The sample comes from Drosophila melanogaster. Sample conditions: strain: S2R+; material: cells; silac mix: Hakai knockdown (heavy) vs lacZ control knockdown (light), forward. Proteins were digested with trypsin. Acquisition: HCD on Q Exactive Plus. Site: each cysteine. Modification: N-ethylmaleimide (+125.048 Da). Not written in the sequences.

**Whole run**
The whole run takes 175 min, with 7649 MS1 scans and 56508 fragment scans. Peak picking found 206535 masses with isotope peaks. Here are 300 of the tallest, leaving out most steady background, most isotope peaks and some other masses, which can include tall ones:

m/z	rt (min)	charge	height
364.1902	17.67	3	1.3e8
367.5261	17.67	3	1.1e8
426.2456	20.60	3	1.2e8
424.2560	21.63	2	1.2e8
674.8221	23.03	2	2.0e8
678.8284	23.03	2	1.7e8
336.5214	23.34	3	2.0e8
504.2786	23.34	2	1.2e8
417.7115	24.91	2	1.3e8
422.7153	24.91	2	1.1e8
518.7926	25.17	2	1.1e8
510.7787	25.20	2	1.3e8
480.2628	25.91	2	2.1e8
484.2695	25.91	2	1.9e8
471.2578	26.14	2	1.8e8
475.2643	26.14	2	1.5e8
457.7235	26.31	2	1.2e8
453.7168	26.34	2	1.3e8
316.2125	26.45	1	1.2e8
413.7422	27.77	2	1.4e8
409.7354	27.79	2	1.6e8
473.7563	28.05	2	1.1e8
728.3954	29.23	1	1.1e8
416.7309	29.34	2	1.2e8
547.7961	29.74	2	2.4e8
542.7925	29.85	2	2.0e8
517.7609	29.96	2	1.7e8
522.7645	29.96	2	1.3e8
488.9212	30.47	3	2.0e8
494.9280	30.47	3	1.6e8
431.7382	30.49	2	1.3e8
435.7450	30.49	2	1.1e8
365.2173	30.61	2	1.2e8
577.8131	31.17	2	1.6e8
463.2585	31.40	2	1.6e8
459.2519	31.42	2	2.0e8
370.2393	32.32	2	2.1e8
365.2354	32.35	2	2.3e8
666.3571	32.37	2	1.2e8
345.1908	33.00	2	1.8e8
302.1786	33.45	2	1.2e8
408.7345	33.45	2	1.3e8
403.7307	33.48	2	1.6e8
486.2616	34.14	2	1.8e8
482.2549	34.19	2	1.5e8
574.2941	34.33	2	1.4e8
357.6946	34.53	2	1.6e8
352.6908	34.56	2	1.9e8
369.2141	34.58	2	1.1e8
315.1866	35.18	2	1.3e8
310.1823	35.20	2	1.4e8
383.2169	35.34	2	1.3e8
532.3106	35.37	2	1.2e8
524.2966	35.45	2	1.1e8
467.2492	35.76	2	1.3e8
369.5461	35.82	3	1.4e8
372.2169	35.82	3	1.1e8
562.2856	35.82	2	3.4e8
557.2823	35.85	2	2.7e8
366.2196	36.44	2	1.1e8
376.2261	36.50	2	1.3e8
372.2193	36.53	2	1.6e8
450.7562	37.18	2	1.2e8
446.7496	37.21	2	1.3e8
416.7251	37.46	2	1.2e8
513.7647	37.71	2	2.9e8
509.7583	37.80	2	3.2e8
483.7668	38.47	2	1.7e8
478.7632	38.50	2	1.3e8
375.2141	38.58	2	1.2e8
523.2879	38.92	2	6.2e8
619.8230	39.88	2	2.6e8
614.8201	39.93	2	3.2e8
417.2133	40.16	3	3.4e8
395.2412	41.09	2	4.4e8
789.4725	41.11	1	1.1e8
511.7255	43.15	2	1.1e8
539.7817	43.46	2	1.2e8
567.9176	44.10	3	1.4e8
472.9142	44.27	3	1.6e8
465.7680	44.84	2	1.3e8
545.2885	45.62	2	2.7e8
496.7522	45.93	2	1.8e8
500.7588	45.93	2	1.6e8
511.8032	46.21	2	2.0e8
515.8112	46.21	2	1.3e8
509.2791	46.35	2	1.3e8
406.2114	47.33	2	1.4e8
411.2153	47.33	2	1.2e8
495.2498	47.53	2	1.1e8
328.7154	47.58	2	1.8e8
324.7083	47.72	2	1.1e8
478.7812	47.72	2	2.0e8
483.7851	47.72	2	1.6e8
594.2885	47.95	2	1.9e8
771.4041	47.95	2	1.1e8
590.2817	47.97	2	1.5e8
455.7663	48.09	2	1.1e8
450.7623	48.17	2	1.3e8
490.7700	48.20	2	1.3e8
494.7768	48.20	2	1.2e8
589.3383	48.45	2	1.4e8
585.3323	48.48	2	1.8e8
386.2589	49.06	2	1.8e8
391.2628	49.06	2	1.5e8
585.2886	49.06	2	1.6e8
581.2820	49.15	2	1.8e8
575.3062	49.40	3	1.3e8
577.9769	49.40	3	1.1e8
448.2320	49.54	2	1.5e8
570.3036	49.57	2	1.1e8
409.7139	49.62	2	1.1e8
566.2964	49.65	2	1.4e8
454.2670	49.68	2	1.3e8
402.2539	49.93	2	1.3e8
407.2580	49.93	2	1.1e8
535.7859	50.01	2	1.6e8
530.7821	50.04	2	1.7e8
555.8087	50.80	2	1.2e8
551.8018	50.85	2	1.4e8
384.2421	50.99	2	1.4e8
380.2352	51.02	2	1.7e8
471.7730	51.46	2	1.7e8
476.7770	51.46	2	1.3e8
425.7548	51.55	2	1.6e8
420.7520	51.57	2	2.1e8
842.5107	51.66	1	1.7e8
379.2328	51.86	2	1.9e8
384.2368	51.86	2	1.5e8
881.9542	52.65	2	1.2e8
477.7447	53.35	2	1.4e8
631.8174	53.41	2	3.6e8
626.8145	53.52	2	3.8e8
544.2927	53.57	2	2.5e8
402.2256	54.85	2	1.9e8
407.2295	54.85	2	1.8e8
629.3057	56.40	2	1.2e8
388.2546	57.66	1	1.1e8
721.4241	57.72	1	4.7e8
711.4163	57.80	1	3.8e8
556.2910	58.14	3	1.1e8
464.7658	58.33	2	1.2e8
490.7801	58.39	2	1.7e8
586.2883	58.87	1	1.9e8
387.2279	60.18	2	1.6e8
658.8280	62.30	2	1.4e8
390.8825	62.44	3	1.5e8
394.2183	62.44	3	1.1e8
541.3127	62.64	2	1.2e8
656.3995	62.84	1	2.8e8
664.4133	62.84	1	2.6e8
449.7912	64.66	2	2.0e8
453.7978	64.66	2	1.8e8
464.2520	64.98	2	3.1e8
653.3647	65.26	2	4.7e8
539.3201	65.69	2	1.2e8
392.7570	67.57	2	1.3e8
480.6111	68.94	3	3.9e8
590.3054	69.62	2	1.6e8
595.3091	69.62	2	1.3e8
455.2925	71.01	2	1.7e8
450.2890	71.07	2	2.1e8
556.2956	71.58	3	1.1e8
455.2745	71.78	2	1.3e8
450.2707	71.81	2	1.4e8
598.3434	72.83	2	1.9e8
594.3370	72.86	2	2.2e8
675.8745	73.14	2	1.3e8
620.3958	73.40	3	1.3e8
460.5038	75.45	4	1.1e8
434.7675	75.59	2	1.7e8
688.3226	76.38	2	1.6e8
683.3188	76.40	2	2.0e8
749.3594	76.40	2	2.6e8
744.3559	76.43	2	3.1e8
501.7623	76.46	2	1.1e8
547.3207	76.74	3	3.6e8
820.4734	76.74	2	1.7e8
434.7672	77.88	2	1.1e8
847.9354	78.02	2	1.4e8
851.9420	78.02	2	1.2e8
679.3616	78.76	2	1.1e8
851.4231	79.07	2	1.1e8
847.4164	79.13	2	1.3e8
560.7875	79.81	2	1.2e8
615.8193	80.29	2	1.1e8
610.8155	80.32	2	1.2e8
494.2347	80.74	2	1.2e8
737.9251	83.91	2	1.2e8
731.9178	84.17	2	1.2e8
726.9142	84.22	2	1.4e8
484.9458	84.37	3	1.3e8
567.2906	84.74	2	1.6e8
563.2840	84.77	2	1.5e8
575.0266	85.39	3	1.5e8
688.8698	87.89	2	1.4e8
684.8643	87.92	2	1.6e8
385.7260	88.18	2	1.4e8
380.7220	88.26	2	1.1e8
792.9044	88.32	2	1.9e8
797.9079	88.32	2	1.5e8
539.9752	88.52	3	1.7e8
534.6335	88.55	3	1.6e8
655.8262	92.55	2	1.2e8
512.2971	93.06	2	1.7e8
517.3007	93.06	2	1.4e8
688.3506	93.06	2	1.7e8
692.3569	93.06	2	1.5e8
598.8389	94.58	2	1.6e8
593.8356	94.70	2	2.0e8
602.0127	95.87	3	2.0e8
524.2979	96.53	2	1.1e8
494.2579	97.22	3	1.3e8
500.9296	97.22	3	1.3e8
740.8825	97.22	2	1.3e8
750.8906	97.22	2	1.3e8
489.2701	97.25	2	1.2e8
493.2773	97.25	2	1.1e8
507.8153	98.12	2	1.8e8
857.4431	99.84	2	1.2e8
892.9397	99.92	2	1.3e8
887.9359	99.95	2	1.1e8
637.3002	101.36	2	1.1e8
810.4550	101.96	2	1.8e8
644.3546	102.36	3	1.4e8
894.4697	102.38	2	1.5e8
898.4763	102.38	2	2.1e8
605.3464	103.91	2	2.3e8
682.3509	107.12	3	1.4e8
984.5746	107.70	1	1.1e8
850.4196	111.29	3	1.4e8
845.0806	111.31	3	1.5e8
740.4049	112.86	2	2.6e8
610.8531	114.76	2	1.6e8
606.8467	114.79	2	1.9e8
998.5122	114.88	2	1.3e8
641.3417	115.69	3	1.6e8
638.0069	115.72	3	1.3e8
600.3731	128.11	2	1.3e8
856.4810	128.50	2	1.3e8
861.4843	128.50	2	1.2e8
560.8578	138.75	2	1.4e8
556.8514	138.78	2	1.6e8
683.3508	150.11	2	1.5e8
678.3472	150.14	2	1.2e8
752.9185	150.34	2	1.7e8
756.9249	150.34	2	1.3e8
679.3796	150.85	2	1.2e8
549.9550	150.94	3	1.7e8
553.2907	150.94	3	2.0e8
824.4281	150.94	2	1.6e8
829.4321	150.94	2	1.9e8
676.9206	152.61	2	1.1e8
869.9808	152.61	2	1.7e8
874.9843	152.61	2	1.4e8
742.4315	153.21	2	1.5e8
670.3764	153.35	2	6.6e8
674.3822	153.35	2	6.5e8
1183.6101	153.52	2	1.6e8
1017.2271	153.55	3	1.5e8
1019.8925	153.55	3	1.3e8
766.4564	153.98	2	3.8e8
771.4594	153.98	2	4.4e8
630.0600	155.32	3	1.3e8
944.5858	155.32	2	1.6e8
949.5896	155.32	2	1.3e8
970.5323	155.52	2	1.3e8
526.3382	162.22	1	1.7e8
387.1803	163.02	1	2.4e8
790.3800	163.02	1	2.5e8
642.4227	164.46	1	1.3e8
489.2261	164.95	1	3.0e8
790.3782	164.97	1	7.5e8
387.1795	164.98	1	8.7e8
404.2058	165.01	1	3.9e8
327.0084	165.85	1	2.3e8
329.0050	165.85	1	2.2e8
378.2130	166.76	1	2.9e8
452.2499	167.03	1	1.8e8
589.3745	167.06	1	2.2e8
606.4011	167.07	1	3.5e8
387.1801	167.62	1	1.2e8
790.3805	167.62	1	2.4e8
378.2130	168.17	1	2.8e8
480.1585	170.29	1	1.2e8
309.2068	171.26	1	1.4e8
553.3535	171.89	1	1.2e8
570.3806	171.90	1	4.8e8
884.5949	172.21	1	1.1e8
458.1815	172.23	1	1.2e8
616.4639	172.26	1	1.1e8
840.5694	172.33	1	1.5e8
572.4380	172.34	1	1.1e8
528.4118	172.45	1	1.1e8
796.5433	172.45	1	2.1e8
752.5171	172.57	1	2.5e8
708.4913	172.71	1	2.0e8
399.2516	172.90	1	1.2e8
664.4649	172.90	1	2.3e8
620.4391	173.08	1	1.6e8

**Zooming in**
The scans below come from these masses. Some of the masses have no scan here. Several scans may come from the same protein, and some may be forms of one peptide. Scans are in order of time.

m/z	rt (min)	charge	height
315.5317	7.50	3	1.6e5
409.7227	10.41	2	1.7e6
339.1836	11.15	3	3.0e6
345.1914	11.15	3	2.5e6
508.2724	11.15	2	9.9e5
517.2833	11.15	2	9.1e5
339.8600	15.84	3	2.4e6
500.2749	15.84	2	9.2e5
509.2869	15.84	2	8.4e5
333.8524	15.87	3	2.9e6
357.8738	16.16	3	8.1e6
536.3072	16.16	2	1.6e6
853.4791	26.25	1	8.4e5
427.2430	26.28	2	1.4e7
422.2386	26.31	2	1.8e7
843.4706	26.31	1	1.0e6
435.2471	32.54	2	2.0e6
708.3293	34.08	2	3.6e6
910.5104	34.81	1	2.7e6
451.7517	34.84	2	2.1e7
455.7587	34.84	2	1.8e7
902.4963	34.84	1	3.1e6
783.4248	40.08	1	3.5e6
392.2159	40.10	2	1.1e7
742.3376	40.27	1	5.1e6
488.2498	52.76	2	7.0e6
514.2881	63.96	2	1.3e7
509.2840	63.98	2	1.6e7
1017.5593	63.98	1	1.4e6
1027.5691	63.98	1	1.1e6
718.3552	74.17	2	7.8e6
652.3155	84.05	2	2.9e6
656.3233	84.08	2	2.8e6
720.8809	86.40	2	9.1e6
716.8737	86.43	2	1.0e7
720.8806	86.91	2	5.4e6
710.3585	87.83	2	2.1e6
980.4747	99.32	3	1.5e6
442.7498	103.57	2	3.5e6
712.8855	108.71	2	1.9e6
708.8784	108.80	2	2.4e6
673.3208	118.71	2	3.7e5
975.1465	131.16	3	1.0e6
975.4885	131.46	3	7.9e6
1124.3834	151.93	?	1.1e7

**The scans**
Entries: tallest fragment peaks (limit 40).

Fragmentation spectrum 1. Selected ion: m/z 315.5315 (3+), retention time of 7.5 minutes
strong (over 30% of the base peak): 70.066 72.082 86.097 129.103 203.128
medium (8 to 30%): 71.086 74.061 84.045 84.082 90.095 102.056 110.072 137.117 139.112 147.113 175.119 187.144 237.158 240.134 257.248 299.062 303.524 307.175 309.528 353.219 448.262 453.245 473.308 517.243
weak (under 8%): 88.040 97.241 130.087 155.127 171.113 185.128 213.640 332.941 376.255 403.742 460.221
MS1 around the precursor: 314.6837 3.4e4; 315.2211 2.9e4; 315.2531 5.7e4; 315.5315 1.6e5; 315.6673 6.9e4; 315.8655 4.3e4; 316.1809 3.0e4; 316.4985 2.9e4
Interpretation: EKLTPTKK
Assignment confidence: 55%
Source protein: Signal recognition particle receptor subunit alpha homolog (SrpRalpha, Q9U5L1), if the peptide is right
Fragment annotation: imm(P) (70.066), y1++ (74.061), imm(E-H2O) (84.045), imm(K-NH3) (84.082), imm(L/I) (86.097), a1+ (102.056), y1-H2O+ (129.103), y1-NH3+ (130.087), y1+ (147.113), y4++ (237.158), b2-H2O+ (240.134), prec-H2O+++ (309.528), b3-H2O+ (353.219), y3+ (376.255), y4+ (473.308)

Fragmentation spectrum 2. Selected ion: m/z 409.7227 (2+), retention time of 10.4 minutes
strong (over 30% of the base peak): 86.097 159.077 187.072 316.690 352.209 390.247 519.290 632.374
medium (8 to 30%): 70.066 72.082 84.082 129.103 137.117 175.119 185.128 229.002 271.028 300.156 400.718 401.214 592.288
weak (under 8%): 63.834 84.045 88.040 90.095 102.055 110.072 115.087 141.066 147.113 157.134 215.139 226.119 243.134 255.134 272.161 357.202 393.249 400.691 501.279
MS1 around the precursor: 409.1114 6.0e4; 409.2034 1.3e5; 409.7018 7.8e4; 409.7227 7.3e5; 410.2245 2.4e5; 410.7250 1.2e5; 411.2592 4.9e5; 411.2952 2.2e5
Interpretation: DALESKR
Assignment confidence: 98%
Source protein: Signal recognition particle receptor subunit alpha homolog (SrpRalpha, Q9U5L1)
Fragment annotation: imm(E-H2O) (84.045), imm(K-NH3) (84.082), imm(L/I) (86.097), a1+ (88.040), imm(E) (102.055), internal AL-CO (157.134), a2+ (159.077), y1+ (175.119), internal AL (185.128), b2+ (187.072), internal LE-CO (215.139), internal LE (243.134), a3+ (272.161), b3+ (300.156), y5++ (316.690), y6++ (352.209), y3+ (390.247), prec-H2O++ (400.718), prec-NH3++ (401.214), y4-H2O+ (501.279), y4+ (519.290), y5+ (632.374)

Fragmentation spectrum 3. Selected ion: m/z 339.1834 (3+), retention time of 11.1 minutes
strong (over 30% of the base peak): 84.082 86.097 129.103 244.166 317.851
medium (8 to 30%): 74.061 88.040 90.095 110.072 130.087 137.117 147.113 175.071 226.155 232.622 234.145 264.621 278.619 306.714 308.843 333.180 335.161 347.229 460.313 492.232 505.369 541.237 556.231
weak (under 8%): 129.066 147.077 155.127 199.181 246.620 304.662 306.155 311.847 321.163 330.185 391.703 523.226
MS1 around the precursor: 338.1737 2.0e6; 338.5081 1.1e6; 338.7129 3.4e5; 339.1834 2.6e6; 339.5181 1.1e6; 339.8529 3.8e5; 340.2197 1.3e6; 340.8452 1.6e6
Interpretation: M(+15.99)RDHLISK
Assignment confidence: 99%
Source protein: Signal recognition particle receptor subunit alpha homolog (SrpRalpha, Q9U5L1)
Fragment annotation: y1++ (74.061), imm(K-NH3) (84.082), imm(L/I) (86.097), imm(D) (88.040), imm(H) (110.072), y1-H2O+ (129.103), y1-NH3+ (130.087), y1+ (147.113), y2+ (234.145), b4++ (278.619), prec-CH4SO+++ (317.851), prec-H2O+++ (333.180), b5++ (335.161), y3+ (347.229), b6++ (391.703), y4+ (460.313), b4-CH4SO+ (492.232), b4+ (556.231)

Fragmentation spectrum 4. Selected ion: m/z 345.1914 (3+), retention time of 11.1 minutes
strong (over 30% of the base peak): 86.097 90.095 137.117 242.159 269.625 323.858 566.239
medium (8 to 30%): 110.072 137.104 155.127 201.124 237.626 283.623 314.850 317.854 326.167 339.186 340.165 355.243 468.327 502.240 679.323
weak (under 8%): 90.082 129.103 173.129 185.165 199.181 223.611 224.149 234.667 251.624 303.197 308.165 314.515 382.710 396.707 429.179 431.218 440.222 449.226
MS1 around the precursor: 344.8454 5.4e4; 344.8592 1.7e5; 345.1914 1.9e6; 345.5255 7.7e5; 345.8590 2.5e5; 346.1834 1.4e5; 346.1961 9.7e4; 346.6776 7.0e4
Interpretation: M(+15.99)R(+10.01)DHLISK(+8.01)
Assignment confidence: 99%
Source protein: Signal recognition particle receptor subunit alpha homolog (SrpRalpha, Q9U5L1)
Fragment annotation: imm(L/I) (86.097), imm(H) (110.072), y1-H2O+ (137.117), y1+ (155.127), internal IS-CO (173.129), internal IS (201.124), y2-H2O+ (224.149), y4++ (234.667), y2+ (242.159), b4++ (283.623), y5++ (303.197), prec-CH4SO+++ (323.858), prec-H2O+++ (339.186), b5++ (340.165), y3+ (355.243), b6++ (396.707), b3+ (429.179), b7-H2O++ (431.218), b7++ (440.222), y4+ (468.327), b4-CH4SO+ (502.240), b4+ (566.239), b5+ (679.323)

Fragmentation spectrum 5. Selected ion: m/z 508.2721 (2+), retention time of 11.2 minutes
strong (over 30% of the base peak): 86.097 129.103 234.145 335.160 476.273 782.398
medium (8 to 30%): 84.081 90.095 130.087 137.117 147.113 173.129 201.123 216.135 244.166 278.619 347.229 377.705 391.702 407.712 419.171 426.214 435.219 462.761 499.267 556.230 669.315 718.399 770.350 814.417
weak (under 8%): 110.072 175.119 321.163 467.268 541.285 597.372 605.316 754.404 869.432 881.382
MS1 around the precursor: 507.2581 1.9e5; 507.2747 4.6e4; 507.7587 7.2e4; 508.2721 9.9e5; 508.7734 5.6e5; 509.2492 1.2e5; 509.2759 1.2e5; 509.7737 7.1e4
The same neutral mass as scan 3, in a different charge state and at about the same time. The peaks in common include that scan's b4+, b4++, b5++, b6++, y1+, y2+ and y3+.
Interpretation: M(+15.99)RDHLISK
Assignment confidence: 99%
Source protein: Signal recognition particle receptor subunit alpha homolog (SrpRalpha, Q9U5L1)
Fragment annotation: imm(K-NH3) (84.081), imm(L/I) (86.097), imm(H) (110.072), y1-H2O+ (129.103), y1-NH3+ (130.087), y1+ (147.113), internal IS-CO (173.129), internal IS (201.123), y2-H2O+ (216.135), y2+ (234.145), b4++ (278.619), b5++ (335.160), y3+ (347.229), b6++ (391.702), b3+ (419.171), b7-H2O++ (426.214), b7++ (435.219), prec-CH4SO++ (476.273), prec-H2O++ (499.267), b4+ (556.230), y5+ (597.372), b5-CH4SO+ (605.316), b5+ (669.315), b6-CH4SO+ (718.399), a6+ (754.404), b6+ (782.398), b7+ (869.432)

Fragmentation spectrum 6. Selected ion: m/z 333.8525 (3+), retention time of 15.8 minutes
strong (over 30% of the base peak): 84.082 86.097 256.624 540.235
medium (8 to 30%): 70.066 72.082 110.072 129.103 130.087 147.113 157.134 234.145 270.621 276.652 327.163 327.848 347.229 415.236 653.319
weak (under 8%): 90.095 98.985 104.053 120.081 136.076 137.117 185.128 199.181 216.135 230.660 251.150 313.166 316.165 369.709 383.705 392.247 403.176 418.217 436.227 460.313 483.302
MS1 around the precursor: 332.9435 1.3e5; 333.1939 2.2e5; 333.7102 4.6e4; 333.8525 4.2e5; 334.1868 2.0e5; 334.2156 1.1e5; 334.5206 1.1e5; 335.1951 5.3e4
Compared with scan 3, this peptide measures about 15.99 Da lighter. The peaks in common include scan 3's y1+, y2+, y3+ and y4+. Moved by the same mass, divided by the ion's charge: scan 3's b4+ to 540.235, b4++ to 270.621, b5++ to 327.163, b6++ to 383.705.
Interpretation: MRDHLISK
Assignment confidence: 99%
Source protein: Signal recognition particle receptor subunit alpha homolog (SrpRalpha, Q9U5L1)
Fragment annotation: imm(K-NH3) (84.082), imm(L/I) (86.097), imm(M) (104.053), imm(H) (110.072), y1-H2O+ (129.103), y1-NH3+ (130.087), y1+ (147.113), y2-H2O+ (216.135), y4++ (230.660), y2+ (234.145), internal HL (251.150), b4++ (270.621), b5++ (327.163), prec-H2O+++ (327.848), y3+ (347.229), b6++ (383.705), b3+ (403.176), b7-H2O++ (418.217), y4+ (460.313), b4+ (540.235), b5+ (653.319)

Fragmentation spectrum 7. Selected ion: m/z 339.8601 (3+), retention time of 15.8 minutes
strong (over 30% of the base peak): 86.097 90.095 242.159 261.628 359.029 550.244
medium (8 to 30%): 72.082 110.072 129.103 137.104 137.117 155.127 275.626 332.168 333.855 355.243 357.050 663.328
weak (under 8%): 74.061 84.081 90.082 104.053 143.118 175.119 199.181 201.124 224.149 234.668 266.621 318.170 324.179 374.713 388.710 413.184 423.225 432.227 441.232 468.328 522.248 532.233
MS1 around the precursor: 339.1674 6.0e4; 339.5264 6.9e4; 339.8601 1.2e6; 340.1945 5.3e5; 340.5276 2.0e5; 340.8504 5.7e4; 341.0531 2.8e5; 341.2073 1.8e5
Compared with scan 4, this peptide measures about 15.99 Da lighter. Shared peaks include that scan's y1+, y2+, y3+, y4+ and y4++. Shifted by that mass, divided by the ion's charge: scan 4's b3+ to 413.184, b4+ to 550.244, b4++ to 275.626, b5+ to 663.328, b5++ to 332.168.
Interpretation: MR(+10.01)DHLISK(+8.01)
Assignment confidence: 99%
Source protein: Signal recognition particle receptor subunit alpha homolog (SrpRalpha, Q9U5L1)
Fragment annotation: imm(L/I) (86.097), imm(M) (104.053), imm(H) (110.072), y1-H2O+ (137.117), y1+ (155.127), internal IS (201.124), y2-H2O+ (224.149), y4++ (234.668), y2+ (242.159), b4-H2O++ (266.621), b4++ (275.626), b5++ (332.168), prec-H2O+++ (333.855), y3+ (355.243), b6++ (388.710), b3+ (413.184), b7-H2O++ (423.225), b7++ (432.227), y4+ (468.328), a4+ (522.248), b4-H2O+ (532.233), b4+ (550.244), b5+ (663.328)

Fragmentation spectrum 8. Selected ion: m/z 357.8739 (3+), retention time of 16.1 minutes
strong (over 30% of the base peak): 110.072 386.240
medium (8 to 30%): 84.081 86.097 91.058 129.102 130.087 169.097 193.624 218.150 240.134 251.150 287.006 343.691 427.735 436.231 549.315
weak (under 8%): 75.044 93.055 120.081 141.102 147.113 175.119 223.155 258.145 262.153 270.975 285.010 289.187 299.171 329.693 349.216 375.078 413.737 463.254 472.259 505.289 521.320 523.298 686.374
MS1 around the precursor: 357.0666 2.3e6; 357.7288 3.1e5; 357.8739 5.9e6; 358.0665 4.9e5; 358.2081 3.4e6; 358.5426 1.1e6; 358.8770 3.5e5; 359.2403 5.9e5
Interpretation: HLNALHPAAK
Assignment confidence: 99%
Source protein: Signal recognition particle receptor subunit alpha homolog (SrpRalpha, Q9U5L1)
Fragment annotation: imm(K-NH3) (84.081), imm(L/I) (86.097), imm(H) (110.072), y1-H2O+ (129.102), y1-NH3+ (130.087), internal PA-CO (141.102), y1+ (147.113), internal PA (169.097), y4++ (193.624), y2+ (218.150), a2+ (223.155), internal PAA (240.134), b2+ (251.150), y5++ (262.153), y3+ (289.187), internal LNA (299.171), b6++ (343.691), y4+ (386.240), b8++ (427.735), b4+ (436.231), b9++ (463.254), a5+ (521.320), y5+ (523.298), b5+ (549.315), b6+ (686.374)

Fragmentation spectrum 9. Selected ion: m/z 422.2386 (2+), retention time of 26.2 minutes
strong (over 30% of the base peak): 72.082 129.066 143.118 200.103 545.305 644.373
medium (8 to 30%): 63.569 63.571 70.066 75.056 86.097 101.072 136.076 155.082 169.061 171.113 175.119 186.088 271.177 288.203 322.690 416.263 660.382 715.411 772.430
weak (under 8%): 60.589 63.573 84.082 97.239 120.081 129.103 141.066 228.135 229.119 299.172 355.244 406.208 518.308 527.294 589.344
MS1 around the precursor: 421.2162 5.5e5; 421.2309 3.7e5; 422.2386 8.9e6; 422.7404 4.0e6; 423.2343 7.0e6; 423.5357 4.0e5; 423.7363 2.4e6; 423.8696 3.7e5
Interpretation: AGAVEQLR
Assignment confidence: 99%
Source protein: Signal recognition particle receptor subunit alpha homolog (SrpRalpha, Q9U5L1)
Fragment annotation: imm(V) (72.082), imm(L/I) (86.097), a2+ (101.072), b2+ (129.066), internal AV-CO (143.118), internal AV (171.113), y1+ (175.119), b3+ (200.103), internal GAV (228.135), internal VE (229.119), y2-NH3+ (271.177), y2+ (288.203), b4+ (299.172), y5++ (322.690), y3+ (416.263), y4-H2O+ (527.294), y4+ (545.305), y5+ (644.373), y6+ (715.411), y7+ (772.430)

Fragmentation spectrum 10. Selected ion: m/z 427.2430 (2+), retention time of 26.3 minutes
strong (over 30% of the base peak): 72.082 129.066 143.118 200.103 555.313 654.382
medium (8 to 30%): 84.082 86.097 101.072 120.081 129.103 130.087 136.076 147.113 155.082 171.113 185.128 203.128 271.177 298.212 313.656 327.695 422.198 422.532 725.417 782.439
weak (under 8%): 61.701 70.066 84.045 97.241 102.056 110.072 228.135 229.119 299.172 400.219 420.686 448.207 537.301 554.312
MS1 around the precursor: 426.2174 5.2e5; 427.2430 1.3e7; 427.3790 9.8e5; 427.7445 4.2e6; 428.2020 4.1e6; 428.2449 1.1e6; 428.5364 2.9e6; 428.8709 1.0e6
Compared with scan 9, this peptide measures about 10.01 Da heavier. Shared peaks include that scan's b2+, b3+ and b4+. Moved by the same mass, divided by the ion's charge: that scan's y1+ to 185.128, y2+ to 298.212, y4+ to 555.313, y5+ to 654.382, y5++ to 327.695.
Interpretation: AGAVEQLR(+10.01)
Assignment confidence: 99%
Source protein: Signal recognition particle receptor subunit alpha homolog (SrpRalpha, Q9U5L1)
Fragment annotation: imm(V) (72.082), imm(E-H2O) (84.045), imm(L/I) (86.097), a2+ (101.072), imm(E) (102.056), b2+ (129.066), internal AV-CO (143.118), internal AV (171.113), y1+ (185.128), b3+ (200.103), internal GAV (228.135), internal VE (229.119), a4+ (271.177), y2+ (298.212), b4+ (299.172), y5++ (327.695), y4-H2O+ (537.301), y4+ (555.313), y5+ (654.382), y6+ (725.417), y7+ (782.439)

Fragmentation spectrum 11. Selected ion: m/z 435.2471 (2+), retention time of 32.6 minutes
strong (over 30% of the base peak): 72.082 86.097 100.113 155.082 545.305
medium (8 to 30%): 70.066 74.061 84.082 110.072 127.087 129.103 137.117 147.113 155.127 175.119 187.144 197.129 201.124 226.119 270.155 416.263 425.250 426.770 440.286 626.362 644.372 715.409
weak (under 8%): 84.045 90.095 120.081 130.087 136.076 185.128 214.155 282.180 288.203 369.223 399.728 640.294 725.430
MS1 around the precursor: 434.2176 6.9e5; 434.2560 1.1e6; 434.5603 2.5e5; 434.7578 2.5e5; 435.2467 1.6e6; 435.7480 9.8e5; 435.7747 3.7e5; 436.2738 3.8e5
Against scan 9, the neutral mass is about 26.02 Da heavier. The peaks in common include that scan's y1+, y2+, y3+, y4+, y5+ and y6+. Shifted by that mass: scan 9's b2+ to 155.082, b3+ to 226.119.
Interpretation: (+26.02)-AGAVEQLR
Assignment confidence: 85%
Source protein: Signal recognition particle receptor subunit alpha homolog (SrpRalpha, Q9U5L1)
Fragment annotation: a1+ (70.066), imm(V) (72.082), imm(E-H2O) (84.045), imm(L/I) (86.097), a2+ (127.087), b2+ (155.082), y1+ (175.119), b3+ (226.119), y2+ (288.203), y3+ (416.263), y4+ (545.305), y5-H2O+ (626.362), y5+ (644.372), y6+ (715.409)

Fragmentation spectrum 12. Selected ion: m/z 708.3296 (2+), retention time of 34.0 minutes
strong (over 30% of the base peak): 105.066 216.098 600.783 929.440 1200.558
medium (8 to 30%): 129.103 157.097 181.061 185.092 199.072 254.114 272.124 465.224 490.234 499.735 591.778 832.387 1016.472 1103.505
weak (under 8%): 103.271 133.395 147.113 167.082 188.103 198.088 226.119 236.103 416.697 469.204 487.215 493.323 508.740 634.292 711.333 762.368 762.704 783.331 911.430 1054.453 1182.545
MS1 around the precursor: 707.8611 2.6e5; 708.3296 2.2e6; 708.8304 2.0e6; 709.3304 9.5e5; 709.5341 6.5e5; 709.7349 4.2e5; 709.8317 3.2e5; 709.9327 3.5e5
Interpretation: SQPSSPPTGSPMDK
Assignment confidence: 99%
Source protein: Signal recognition particle receptor subunit alpha homolog (SrpRalpha, Q9U5L1)
Fragment annotation: y1-H2O+ (129.103), y1+ (147.113), internal PS-CO (157.097), internal PS-H2O (167.082), internal PS (185.092), a2+ (188.103), b2-H2O+ (198.088), b2-NH3+ (199.072), b2+ (216.098), internal QP (226.119), internal PSS-H2O (254.114), internal PSS (272.124), y8++ (416.697), y9++ (465.224), b5-H2O+ (469.204), b5+ (487.215), y4+ (490.234), y10-H2O++ (499.735), y10++ (508.740), y12-H2O++ (591.778), y12++ (600.783), y6+ (634.292), y8+ (832.387), y9-H2O+ (911.430), y9+ (929.440), y10+ (1016.472), y11+ (1103.505), y12-H2O+ (1182.545), y12+ (1200.558)

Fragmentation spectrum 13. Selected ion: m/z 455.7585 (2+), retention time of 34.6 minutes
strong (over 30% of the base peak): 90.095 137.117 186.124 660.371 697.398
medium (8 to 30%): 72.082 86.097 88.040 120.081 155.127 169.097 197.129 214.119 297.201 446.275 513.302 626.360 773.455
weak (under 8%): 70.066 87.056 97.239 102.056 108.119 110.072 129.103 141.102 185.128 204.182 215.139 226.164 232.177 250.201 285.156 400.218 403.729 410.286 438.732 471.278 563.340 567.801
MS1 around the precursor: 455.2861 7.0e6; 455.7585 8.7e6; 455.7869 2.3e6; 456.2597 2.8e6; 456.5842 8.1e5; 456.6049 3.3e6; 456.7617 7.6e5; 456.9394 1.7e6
Interpretation: NVASEIAAK(+8.01)
Assignment confidence: 99%
Source protein: Signal recognition particle receptor subunit alpha homolog (SrpRalpha, Q9U5L1)
Fragment annotation: imm(V) (72.082), imm(L/I) (86.097), a1+ (87.056), imm(E) (102.056), y1-H2O+ (137.117), y1+ (155.127), internal IA (185.128), a2+ (186.124), b2+ (214.119), y2+ (226.164), b3+ (285.156), y3+ (297.201), y4+ (410.286), y6+ (626.360), y7+ (697.398)

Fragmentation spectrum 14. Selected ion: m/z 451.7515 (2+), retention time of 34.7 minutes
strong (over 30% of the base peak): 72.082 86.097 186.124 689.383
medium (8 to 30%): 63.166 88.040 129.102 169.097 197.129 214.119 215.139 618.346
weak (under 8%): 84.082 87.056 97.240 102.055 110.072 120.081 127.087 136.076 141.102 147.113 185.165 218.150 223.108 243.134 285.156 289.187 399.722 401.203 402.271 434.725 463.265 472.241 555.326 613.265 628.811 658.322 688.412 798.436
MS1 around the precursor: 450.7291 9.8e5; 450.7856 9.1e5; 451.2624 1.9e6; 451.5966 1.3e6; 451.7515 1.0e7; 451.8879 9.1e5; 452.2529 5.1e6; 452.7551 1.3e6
Against scan 13, the neutral mass is about 8.01 Da lighter. Shared peaks include that scan's b2+ and b3+. Shifted by that mass: scan 13's y1+ to 147.113, y2+ to 218.150, y3+ to 289.187, y4+ to 402.271, y6+ to 618.346.
Interpretation: NVASEIAAK
Assignment confidence: 99%
Source protein: Signal recognition particle receptor subunit alpha homolog (SrpRalpha, Q9U5L1)
Fragment annotation: imm(V) (72.082), imm(K-NH3) (84.082), imm(L/I) (86.097), a1+ (87.056), imm(E) (102.055), y1-H2O+ (129.102), y1+ (147.113), a2+ (186.124), b2+ (214.119), internal EI-CO (215.139), y2+ (218.150), internal EI (243.134), b3+ (285.156), y3+ (289.187), internal ASEI (401.203), y4+ (402.271), y6+ (618.346), y7+ (689.383)

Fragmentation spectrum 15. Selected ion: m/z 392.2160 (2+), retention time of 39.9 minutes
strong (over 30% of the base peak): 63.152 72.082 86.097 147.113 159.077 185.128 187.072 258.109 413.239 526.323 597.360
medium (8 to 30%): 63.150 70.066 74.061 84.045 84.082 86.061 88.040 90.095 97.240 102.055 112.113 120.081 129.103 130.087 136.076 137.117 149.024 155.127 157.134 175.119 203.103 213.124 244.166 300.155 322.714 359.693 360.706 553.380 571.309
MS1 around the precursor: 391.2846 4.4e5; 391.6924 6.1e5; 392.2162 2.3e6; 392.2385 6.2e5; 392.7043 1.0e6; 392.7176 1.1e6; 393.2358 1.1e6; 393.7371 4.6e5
Interpretation: DAALLDR(+10.01)
Assignment confidence: 99%
Source protein: Signal recognition particle receptor subunit alpha homolog (SrpRalpha, Q9U5L1)
Fragment annotation: imm(L/I) (86.097), a1+ (88.040), a2+ (159.077), y1+ (185.128), b2+ (187.072), b3+ (258.109), y2+ (300.155), y3+ (413.239), y4+ (526.323), y5+ (597.360)

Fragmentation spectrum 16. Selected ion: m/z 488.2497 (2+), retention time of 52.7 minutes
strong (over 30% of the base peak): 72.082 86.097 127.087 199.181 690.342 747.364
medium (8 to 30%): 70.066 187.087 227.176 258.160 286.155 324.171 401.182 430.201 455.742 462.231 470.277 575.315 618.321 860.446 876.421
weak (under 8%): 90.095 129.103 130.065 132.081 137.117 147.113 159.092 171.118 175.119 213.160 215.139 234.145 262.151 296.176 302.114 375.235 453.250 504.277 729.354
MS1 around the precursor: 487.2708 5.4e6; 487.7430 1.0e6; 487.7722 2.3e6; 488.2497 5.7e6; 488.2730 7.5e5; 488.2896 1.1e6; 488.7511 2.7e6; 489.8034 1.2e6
Interpretation: VWDLGGNSK
Assignment confidence: 99%
Source protein: Signal recognition particle receptor subunit alpha homolog (SrpRalpha, Q9U5L1)
Fragment annotation: imm(V) (72.082), imm(L/I) (86.097), y1-H2O+ (129.103), y1+ (147.113), imm(W) (159.092), y2+ (234.145), a2+ (258.160), b2+ (286.155), internal WD (302.114), b3+ (401.182), y8-NH3++ (430.201), y5+ (462.231), y6+ (575.315), y7+ (690.342), y8+ (876.421)

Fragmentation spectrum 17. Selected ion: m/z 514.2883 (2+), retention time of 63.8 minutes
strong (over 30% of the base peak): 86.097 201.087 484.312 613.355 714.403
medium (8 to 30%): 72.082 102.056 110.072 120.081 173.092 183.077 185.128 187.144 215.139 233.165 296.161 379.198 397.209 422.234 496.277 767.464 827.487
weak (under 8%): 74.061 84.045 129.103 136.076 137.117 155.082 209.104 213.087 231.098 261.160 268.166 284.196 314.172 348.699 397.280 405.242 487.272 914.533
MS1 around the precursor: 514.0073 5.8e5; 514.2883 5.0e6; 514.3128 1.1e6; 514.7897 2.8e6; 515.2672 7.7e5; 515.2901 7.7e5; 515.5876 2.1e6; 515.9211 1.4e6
Interpretation: EALTESLVR(+10.01)
Assignment confidence: 99%
Source protein: Signal recognition particle receptor subunit alpha homolog (SrpRalpha, Q9U5L1)
Fragment annotation: imm(V) (72.082), imm(T) (74.061), imm(E-H2O) (84.045), imm(L/I) (86.097), a1+ (102.056), a2+ (173.092), b2-H2O+ (183.077), y1+ (185.128), internal LT-CO (187.144), b2+ (201.087), internal TE-H2O (213.087), internal LT (215.139), internal TE (231.098), y2+ (284.196), b3-H2O+ (296.161), b3+ (314.172), y6-H2O++ (348.699), b4-H2O+ (397.209), y3+ (397.280), y7-H2O++ (405.242), y4+ (484.312), y5+ (613.355), y6+ (714.403), y7+ (827.487)

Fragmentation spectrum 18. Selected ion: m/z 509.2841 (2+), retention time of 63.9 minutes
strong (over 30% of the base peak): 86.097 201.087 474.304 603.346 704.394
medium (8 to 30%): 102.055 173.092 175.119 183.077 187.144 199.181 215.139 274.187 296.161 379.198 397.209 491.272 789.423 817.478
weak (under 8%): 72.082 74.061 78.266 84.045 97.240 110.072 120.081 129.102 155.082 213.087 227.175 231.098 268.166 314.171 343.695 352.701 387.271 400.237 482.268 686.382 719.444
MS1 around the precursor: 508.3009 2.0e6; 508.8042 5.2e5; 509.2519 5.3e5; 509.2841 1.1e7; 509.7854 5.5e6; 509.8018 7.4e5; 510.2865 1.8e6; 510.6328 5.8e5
Against scan 17, this peptide measures about 10.01 Da lighter. The peaks in common include that scan's b2+ and b3+. Shifted by that mass: scan 17's y1+ to 175.119, y2+ to 274.187, y3+ to 387.271, y4+ to 474.304, y5+ to 603.346.
Interpretation: EALTESLVR
Assignment confidence: 99%
Source protein: Signal recognition particle receptor subunit alpha homolog (SrpRalpha, Q9U5L1)
Fragment annotation: imm(V) (72.082), imm(T) (74.061), imm(E-H2O) (84.045), imm(L/I) (86.097), a1+ (102.055), a2+ (173.092), y1+ (175.119), b2-H2O+ (183.077), internal LT-CO (187.144), b2+ (201.087), internal TE-H2O (213.087), internal LT (215.139), internal TE (231.098), y2+ (274.187), b3-H2O+ (296.161), b3+ (314.171), y6-H2O++ (343.695), y6++ (352.701), y3+ (387.271), b4-H2O+ (397.209), y7-H2O++ (400.237), y4+ (474.304), y5+ (603.346), y6-H2O+ (686.382), y6+ (704.394), y7+ (817.478)

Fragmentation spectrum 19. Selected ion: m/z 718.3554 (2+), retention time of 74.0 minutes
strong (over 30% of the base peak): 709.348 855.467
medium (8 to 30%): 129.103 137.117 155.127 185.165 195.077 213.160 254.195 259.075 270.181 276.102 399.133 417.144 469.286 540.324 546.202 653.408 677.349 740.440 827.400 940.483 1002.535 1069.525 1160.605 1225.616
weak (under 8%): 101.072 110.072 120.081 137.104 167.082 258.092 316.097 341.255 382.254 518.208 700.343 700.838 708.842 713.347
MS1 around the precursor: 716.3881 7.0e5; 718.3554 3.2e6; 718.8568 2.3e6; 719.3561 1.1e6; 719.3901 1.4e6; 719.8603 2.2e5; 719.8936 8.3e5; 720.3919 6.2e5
Interpretation: QM(+15.99)GTFDSIASQVK(+8.01)
Assignment confidence: 99%
Source protein: Signal recognition particle receptor subunit alpha homolog (SrpRalpha, Q9U5L1)
Fragment annotation: a1+ (101.072), imm(F) (120.081), y1-H2O+ (137.117), y1+ (155.127), y2+ (254.195), b2-H2O+ (258.092), b2-NH3+ (259.075), b2+ (276.102), b3-NH3+ (316.097), y3+ (382.254), b4-NH3+ (417.144), y4+ (469.286), y5+ (540.324), y6+ (653.408), prec-H2O++ (709.348), y7+ (740.440), y8+ (855.467), y9+ (1002.535), y11+ (1160.605)

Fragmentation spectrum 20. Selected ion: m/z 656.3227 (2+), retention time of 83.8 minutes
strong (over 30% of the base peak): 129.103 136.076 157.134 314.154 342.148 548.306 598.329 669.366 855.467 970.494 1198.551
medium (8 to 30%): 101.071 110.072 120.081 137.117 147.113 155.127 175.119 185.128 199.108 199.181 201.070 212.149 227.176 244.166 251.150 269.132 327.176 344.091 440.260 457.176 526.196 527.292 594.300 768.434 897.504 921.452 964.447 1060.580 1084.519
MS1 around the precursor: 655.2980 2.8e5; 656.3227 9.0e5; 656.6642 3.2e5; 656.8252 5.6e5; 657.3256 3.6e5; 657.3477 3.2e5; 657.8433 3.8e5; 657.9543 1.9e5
Interpretation: LCDSVAASLDGK(+8.01)
Assignment confidence: 99%
Source protein: Signal recognition particle receptor subunit alpha homolog (SrpRalpha, Q9U5L1)
Fragment annotation: y1-H2O+ (137.117), y1+ (155.127), y2+ (212.149), a2+ (314.154), y3+ (327.176), b2+ (342.148), internal CD (344.091), y4+ (440.260), b3+ (457.176), b4-H2O+ (526.196), y5+ (527.292), y6+ (598.329), y7+ (669.366), y8+ (768.434), y9+ (855.467), y10+ (970.494), y11+ (1198.551)

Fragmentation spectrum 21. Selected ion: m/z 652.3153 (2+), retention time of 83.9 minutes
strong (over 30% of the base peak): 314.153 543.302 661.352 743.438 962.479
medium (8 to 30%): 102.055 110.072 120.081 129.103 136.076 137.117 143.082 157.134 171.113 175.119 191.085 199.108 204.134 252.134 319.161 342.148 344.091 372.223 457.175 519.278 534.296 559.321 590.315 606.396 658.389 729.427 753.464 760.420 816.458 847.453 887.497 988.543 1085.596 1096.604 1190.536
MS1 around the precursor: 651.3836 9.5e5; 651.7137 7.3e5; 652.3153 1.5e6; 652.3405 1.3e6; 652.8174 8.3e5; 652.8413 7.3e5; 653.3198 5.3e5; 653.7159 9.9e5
Against scan 20, this peptide measures about 8.01 Da lighter. Shared peaks include scan 20's b2+ and b3+. Shifted by that mass: that scan's y2+ to 204.134, y3+ to 319.161, y5+ to 519.278, y6+ to 590.315, y7+ to 661.352.
Interpretation: LCDSVAASLDGK
Assignment confidence: 99%
Source protein: Signal recognition particle receptor subunit alpha homolog (SrpRalpha, Q9U5L1)
Fragment annotation: y1-H2O+ (129.103), y2+ (204.134), a2+ (314.153), y3+ (319.161), b2+ (342.148), b3+ (457.175), y5+ (519.278), y6+ (590.315), y7+ (661.352), y8+ (760.420), y9+ (847.453), y10+ (962.479), y11+ (1190.536)
Probably co-isolated: SMPTASAVDLVGR (2+), giving y1+ (175.119), y5+ (559.321), y6+ (658.389), y7+ (729.427), y8+ (816.458), y9+ (887.497), y10+ (988.543), y11+ (1085.596)

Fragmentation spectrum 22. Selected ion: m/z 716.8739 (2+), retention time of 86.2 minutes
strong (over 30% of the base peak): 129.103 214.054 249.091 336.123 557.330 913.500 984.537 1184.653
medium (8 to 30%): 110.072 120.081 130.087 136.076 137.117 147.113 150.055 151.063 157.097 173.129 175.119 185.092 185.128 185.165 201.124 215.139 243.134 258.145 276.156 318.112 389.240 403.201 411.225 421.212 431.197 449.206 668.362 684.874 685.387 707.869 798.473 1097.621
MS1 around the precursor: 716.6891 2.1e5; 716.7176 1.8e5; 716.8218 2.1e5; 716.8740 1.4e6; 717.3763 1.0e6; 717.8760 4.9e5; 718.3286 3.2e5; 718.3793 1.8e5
Interpretation: TM(+15.99)SLADLQPALEK
Assignment confidence: 99%
Source protein: Signal recognition particle receptor subunit alpha homolog (SrpRalpha, Q9U5L1)
Fragment annotation: y1-H2O+ (129.103), y1-NH3+ (130.087), y1+ (147.113), internal SL-CO (173.129), b2-CH4SO+ (185.092), internal LA (185.128), internal SL (201.124), internal LE-CO (215.139), internal LE (243.134), b2+ (249.091), y2-H2O+ (258.145), y2+ (276.156), b3-H2O+ (318.112), b3+ (336.123), y3+ (389.240), internal PALE (411.225), a4+ (421.212), b4-H2O+ (431.197), b4+ (449.206), y5+ (557.330), y6-NH3+ (668.362), prec-CH4SO++ (684.874), y6+ (685.387), prec-H2O++ (707.869), y7+ (798.473), y8+ (913.500), y9+ (984.537), y10+ (1097.621), y11+ (1184.653)

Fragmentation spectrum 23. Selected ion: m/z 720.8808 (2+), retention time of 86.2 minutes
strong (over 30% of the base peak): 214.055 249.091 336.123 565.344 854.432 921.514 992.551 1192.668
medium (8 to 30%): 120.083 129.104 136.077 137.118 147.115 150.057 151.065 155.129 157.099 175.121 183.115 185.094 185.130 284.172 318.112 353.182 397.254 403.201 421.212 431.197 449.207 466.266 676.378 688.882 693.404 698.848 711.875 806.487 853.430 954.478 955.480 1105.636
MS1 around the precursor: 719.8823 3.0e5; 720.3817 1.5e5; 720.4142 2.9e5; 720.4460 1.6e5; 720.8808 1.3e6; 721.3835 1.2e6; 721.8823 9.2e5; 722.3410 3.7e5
Relative to scan 22, the neutral mass is about 8.01 Da heavier. Recurring here: that scan's b2+, b3+ and b4+. Shifted by that mass: that scan's y1+ to 155.129, y2+ to 284.172, y3+ to 397.254, y5+ to 565.344, y6+ to 693.404.
Interpretation: TM(+15.99)SLADLQPALEK(+8.01)
Assignment confidence: 99%
Source protein: Signal recognition particle receptor subunit alpha homolog (SrpRalpha, Q9U5L1)
Fragment annotation: y1-H2O+ (137.118), y1+ (155.129), b2-CH4SO+ (185.094), internal LA (185.130), b2+ (249.091), y2+ (284.172), b3-H2O+ (318.112), b3+ (336.123), y3+ (397.254), a4+ (421.212), b4-H2O+ (431.197), b4+ (449.207), y5+ (565.344), y6-NH3+ (676.378), prec-CH4SO++ (688.882), y6+ (693.404), prec-H2O++ (711.875), y7+ (806.487), y8+ (921.514), y9+ (992.551), y10+ (1105.636), y11+ (1192.668)

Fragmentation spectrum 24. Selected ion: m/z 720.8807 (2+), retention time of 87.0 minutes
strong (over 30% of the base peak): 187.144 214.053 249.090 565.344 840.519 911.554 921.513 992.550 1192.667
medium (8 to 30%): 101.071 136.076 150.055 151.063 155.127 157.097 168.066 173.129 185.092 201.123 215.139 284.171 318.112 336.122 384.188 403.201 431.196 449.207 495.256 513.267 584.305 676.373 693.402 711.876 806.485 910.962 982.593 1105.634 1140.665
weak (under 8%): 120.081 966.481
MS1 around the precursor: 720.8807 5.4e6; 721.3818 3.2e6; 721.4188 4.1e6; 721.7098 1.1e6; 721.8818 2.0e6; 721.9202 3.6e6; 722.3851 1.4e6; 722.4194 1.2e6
The same precursor as scan 23. Shared peaks include scan 23's y2+, y5+, y6+, y7+, y8+, y9+, y10+ and y11+.
Interpretation: TM(+15.99)SLADLQPALEK(+8.01)
Assignment confidence: 99%
Source protein: Signal recognition particle receptor subunit alpha homolog (SrpRalpha, Q9U5L1)
Fragment annotation: imm(Q) (101.071), y1+ (155.127), internal SL-CO (173.129), b2-CH4SO+ (185.092), internal SL (201.123), b2+ (249.090), y2+ (284.171), b3-H2O+ (318.112), b3+ (336.122), b4-H2O+ (431.196), b4+ (449.207), y5+ (565.344), y6-NH3+ (676.373), y6+ (693.402), prec-H2O++ (711.876), y7+ (806.485), y8+ (921.513), y9+ (992.550), y10+ (1105.634), y11+ (1192.667)

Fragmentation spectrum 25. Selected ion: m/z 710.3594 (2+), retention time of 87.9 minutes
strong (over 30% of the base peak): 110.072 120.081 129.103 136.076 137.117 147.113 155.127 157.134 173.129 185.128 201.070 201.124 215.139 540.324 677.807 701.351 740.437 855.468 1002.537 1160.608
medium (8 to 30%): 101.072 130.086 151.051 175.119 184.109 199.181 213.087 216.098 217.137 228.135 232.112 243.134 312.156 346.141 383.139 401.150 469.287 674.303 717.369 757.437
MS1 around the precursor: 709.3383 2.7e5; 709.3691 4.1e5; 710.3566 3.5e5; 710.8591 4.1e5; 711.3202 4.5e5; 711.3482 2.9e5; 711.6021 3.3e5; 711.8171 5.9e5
Compared with scan 19, this peptide measures about 15.99 Da lighter. Shared peaks include scan 19's y1+, y4+, y5+, y7+, y8+, y9+ and y11+.
Interpretation: QMGTFDSIASQVK(+8.01)
Assignment confidence: 99%
Source protein: Signal recognition particle receptor subunit alpha homolog (SrpRalpha, Q9U5L1)
Fragment annotation: a1+ (101.072), imm(F) (120.081), y1-H2O+ (137.117), y1+ (155.127), a2+ (232.112), b4-NH3+ (401.150), y4+ (469.287), y5+ (540.324), prec-H2O++ (701.351), y7+ (740.437), y8+ (855.468), y9+ (1002.537), y11+ (1160.608)

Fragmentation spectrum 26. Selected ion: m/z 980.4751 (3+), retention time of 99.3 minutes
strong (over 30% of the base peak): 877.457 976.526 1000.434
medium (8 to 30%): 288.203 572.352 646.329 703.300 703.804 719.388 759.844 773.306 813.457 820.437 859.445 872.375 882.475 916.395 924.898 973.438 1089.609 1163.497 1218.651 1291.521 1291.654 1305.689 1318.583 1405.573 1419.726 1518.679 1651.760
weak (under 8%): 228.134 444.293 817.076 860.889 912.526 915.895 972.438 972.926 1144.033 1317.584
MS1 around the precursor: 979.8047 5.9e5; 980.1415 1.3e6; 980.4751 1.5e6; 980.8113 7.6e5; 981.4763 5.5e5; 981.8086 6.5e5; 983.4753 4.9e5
Interpretation: SRDSPDDVQYQNINSELVGTM(+15.99)QGVIR at M+2
Assignment confidence: 99%
Source protein: Signal recognition particle receptor subunit alpha homolog (SrpRalpha, Q9U5L1)
Fragment annotation: internal VQ (228.134), y2+ (288.203), y4+ (444.293), y5+ (572.352), b12++ (703.300), b12++ M+1 (703.804), y6+ (719.388), b13++ (759.844), b7+ (773.306), y8-CH4SO+ (813.457), y7+ (820.437), y8-H2O+ (859.445), b8+ (872.375), y8+ (877.457), y9-CH4SO+ (912.526), b16-H2O++ (915.895), b16-NH3++ (916.395), b16++ (924.898), b17-H2O++ (972.438), b17-NH3++ (972.926), y9+ (976.526), b9+ (1000.434), y10+ (1089.609), b10+ (1163.497), y11+ (1218.651), y12+ (1305.689), y13+ (1419.726), b13+ (1518.679)

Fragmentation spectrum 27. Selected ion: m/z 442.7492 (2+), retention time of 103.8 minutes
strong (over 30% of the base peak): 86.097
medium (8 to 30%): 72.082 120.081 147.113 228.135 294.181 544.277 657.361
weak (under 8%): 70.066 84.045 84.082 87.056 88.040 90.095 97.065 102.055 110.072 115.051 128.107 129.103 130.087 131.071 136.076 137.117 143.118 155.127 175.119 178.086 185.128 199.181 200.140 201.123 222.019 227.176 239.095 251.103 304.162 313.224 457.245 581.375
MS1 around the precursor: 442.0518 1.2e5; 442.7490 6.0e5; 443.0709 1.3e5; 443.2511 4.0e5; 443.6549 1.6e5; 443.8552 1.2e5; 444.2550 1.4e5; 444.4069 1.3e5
Interpretation: GGLLSYFK
Assignment confidence: 90%
Source protein: Signal recognition particle receptor subunit alpha homolog (SrpRalpha, Q9U5L1)
Fragment annotation: imm(K-NH3) (84.082), imm(L/I) (86.097), a2+ (87.056), b2+ (115.051), imm(F) (120.081), y1-H2O+ (129.103), y1-NH3+ (130.087), imm(Y) (136.076), y1+ (147.113), internal LL-CO (199.181), a3+ (200.140), internal LS (201.123), internal LL (227.176), b3+ (228.135), internal SY (251.103), y2+ (294.181), y3+ (457.245), y4+ (544.277), y5+ (657.361)

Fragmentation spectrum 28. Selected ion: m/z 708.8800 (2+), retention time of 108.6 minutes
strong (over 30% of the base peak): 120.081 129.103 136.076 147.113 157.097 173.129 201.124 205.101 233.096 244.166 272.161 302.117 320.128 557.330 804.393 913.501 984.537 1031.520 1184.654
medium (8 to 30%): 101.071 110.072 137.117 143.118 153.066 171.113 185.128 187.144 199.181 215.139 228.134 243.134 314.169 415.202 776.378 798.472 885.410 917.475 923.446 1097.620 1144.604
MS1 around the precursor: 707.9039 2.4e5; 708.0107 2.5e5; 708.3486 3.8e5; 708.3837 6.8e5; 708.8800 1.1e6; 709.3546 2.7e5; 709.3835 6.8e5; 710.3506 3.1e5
Relative to scan 22, this peptide measures about 15.99 Da lighter. Shared peaks include scan 22's y1+, y5+, y7+, y8+, y9+, y10+ and y11+. Shifted by that mass: that scan's b2+ to 233.096, b3+ to 320.128.
Interpretation: TMSLADLQPALEK
Assignment confidence: 90%
Source protein: Signal recognition particle receptor subunit alpha homolog (SrpRalpha, Q9U5L1)
Fragment annotation: imm(Q) (101.071), y1-H2O+ (129.103), y1+ (147.113), a2+ (205.101), b2+ (233.096), internal SLA (272.161), b3-H2O+ (302.117), internal ALE (314.169), b3+ (320.128), b4-H2O+ (415.202), y5+ (557.330), y7+ (798.472), y8+ (913.501), y9+ (984.537), y10+ (1097.620), y11+ (1184.654)

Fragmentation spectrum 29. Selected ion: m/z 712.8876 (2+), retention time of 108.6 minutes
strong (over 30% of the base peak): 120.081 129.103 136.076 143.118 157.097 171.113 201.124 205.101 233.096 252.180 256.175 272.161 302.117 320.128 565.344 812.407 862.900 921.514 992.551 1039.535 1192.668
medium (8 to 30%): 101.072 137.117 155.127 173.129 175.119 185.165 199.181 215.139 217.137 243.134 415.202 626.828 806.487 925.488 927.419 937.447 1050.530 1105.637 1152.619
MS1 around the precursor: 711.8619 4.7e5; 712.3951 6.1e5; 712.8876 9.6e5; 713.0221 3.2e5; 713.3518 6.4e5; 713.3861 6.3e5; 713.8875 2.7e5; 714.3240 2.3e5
Against scan 28, the neutral mass is about 8.02 Da heavier. Shared peaks include that scan's b2+ and b3+. Moved by the same mass: that scan's y1+ to 155.127, y5+ to 565.344, y7+ to 806.487, y8+ to 921.514, y9+ to 992.551.
Interpretation: TMSLADLQPALEK(+8.01)
Assignment confidence: 90%
Source protein: Signal recognition particle receptor subunit alpha homolog (SrpRalpha, Q9U5L1)
Fragment annotation: imm(Q) (101.072), y1-H2O+ (137.117), y1+ (155.127), a2+ (205.101), b2+ (233.096), internal SLA (272.161), b3-H2O+ (302.117), b3+ (320.128), b4-H2O+ (415.202), y5+ (565.344), y7+ (806.487), y8+ (921.514), y9+ (992.551), y10+ (1105.637), y11+ (1192.668)

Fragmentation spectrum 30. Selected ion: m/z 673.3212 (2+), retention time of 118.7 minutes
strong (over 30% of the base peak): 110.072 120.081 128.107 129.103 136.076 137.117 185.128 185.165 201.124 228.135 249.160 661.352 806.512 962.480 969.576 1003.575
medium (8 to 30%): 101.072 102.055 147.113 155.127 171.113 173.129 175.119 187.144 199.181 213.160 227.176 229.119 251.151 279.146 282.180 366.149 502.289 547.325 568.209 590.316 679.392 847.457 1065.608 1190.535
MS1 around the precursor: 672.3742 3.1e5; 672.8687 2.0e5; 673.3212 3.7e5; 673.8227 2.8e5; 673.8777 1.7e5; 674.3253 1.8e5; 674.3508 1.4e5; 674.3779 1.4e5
Against scan 21, the neutral mass is about 42.01 Da heavier. The peaks in common include scan 21's y6+, y7+, y9+, y10+ and y11+.
Interpretation: (+42.01)-LCDSVAASLDGK
Assignment confidence: 85%
Source protein: Signal recognition particle receptor subunit alpha homolog (SrpRalpha, Q9U5L1)
Fragment annotation: a1+ (128.107), y1-H2O+ (129.103), y1+ (147.113), b2-H2O+ (366.149), b4-H2O+ (568.209), y6+ (590.316), y7+ (661.352), y9+ (847.457), y10+ (962.480), y11+ (1190.535)

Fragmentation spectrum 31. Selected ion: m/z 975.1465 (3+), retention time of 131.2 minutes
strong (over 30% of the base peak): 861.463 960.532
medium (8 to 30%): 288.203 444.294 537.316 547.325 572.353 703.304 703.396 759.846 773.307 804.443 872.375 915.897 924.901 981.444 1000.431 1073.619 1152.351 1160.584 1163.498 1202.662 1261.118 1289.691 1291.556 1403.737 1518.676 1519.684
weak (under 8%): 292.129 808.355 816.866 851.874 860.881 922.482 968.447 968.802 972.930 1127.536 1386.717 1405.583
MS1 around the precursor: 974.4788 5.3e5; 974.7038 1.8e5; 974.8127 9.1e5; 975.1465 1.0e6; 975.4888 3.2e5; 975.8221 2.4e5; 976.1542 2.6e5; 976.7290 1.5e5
Interpretation: SRDSPDDVQYQNINSELVGTMQGVIR at M+2
Assignment confidence: 99%
Source protein: Signal recognition particle receptor subunit alpha homolog (SrpRalpha, Q9U5L1)
Fragment annotation: y2+ (288.203), internal QY (292.129), y4+ (444.294), y10++ (537.316), y5+ (572.353), b12++ (703.304), y6+ (703.396), b13++ (759.846), b7+ (773.307), y7+ (804.443), b14-NH3++ (808.355), b14++ (816.866), b15-NH3++ (851.874), y8+ (861.463), b8+ (872.375), b16-H2O++ (915.897), b16++ (924.901), y9+ (960.532), prec-NH3+++ (968.802), b17-NH3++ (972.930), b17++ (981.444), b9+ (1000.431), y10+ (1073.619), b10+ (1163.498), y11+ (1202.662), y12+ (1289.691), b11+ (1291.556), y13-NH3+ (1386.717), y13+ (1403.737), b13+ (1518.676), b13+ M+1 (1519.684)

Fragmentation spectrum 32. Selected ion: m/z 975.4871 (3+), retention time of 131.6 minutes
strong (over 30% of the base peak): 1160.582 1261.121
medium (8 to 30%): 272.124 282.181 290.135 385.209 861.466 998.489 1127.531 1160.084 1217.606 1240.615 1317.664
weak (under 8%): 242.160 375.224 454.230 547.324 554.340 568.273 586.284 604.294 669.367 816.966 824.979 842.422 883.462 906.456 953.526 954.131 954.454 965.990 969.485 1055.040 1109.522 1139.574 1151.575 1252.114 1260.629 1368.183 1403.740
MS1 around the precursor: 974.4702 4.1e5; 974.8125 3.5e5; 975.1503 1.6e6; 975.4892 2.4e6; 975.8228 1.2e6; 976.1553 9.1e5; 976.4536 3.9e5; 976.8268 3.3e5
Interpretation: SRDSPDDVQYQNINSELVGTMQGVIR at M+3
Assignment confidence: 55%
Source protein: Signal recognition particle receptor subunit alpha homolog (SrpRalpha, Q9U5L1), if the peptide is right
Fragment annotation: b5++ (272.124), y8+ (861.466), y13+ (1403.740)

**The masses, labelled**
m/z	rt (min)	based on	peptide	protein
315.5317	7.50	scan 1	EKLTPTKK (uncertain)	SrpRalpha, if the peptide is right
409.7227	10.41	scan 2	DALESKR	SrpRalpha
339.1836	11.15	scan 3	M(+15.99)RDHLISK	SrpRalpha
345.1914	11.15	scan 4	M(+15.99)R(+10.01)DHLISK(+8.01)	SrpRalpha
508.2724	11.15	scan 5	M(+15.99)RDHLISK	SrpRalpha
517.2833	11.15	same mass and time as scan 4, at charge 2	M(+15.99)R(+10.01)DHLISK(+8.01)	SrpRalpha
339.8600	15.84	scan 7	MR(+10.01)DHLISK(+8.01)	SrpRalpha
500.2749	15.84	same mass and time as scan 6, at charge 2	MRDHLISK	SrpRalpha
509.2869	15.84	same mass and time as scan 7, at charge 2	MR(+10.01)DHLISK(+8.01)	SrpRalpha
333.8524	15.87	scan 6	MRDHLISK	SrpRalpha
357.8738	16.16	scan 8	HLNALHPAAK	SrpRalpha
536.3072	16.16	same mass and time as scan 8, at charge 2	HLNALHPAAK	SrpRalpha
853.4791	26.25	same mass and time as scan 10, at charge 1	AGAVEQLR(+10.01)	SrpRalpha
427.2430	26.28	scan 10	AGAVEQLR(+10.01)	SrpRalpha
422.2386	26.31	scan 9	AGAVEQLR	SrpRalpha
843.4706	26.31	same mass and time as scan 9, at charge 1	AGAVEQLR	SrpRalpha
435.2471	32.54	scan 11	(+26.02)-AGAVEQLR	SrpRalpha
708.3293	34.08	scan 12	SQPSSPPTGSPMDK	SrpRalpha
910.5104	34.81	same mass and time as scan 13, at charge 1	NVASEIAAK(+8.01)	SrpRalpha
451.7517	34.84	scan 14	NVASEIAAK	SrpRalpha
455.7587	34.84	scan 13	NVASEIAAK(+8.01)	SrpRalpha
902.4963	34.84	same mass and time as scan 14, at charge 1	NVASEIAAK	SrpRalpha
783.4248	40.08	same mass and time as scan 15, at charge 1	DAALLDR(+10.01)	SrpRalpha
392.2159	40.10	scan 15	DAALLDR(+10.01)	SrpRalpha
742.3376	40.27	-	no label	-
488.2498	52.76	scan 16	VWDLGGNSK	SrpRalpha
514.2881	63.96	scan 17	EALTESLVR(+10.01)	SrpRalpha
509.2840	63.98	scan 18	EALTESLVR	SrpRalpha
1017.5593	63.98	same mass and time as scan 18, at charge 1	EALTESLVR	SrpRalpha
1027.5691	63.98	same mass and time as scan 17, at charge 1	EALTESLVR(+10.01)	SrpRalpha
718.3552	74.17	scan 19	QM(+15.99)GTFDSIASQVK(+8.01)	SrpRalpha
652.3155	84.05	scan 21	LCDSVAASLDGK	SrpRalpha
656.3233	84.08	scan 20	LCDSVAASLDGK(+8.01)	SrpRalpha
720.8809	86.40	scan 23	TM(+15.99)SLADLQPALEK(+8.01)	SrpRalpha
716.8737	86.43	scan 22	TM(+15.99)SLADLQPALEK	SrpRalpha
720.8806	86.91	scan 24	TM(+15.99)SLADLQPALEK(+8.01)	SrpRalpha
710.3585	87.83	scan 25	QMGTFDSIASQVK(+8.01)	SrpRalpha
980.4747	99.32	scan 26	SRDSPDDVQYQNINSELVGTM(+15.99)QGVIR at M+2	SrpRalpha
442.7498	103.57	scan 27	GGLLSYFK	SrpRalpha
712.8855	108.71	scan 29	TMSLADLQPALEK(+8.01)	SrpRalpha
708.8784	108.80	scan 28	TMSLADLQPALEK	SrpRalpha
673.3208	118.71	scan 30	(+42.01)-LCDSVAASLDGK	SrpRalpha
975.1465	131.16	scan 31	SRDSPDDVQYQNINSELVGTMQGVIR at M+2	SrpRalpha
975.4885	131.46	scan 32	SRDSPDDVQYQNINSELVGTMQGVIR at M+3 (uncertain)	SrpRalpha, if the peptide is right
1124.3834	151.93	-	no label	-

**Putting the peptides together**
- Scans 2, 3, 4, 5, 6, 7, 8, 9, 10, 11, 12, 13, 14, 15, 16, 17, 18, 19, 20, 21, 22, 23, 24, 25, 26, 27, 28, 29, 30 and 31: 14 peptides of Signal recognition particle receptor subunit alpha homolog (SrpRalpha, Q9U5L1). These scans cover residues 170-183, 221-262, 295-302, 309-372, 385-391, 436-443 and 448-457 of its 614 residues. Scans 1 and 32 may belong here too.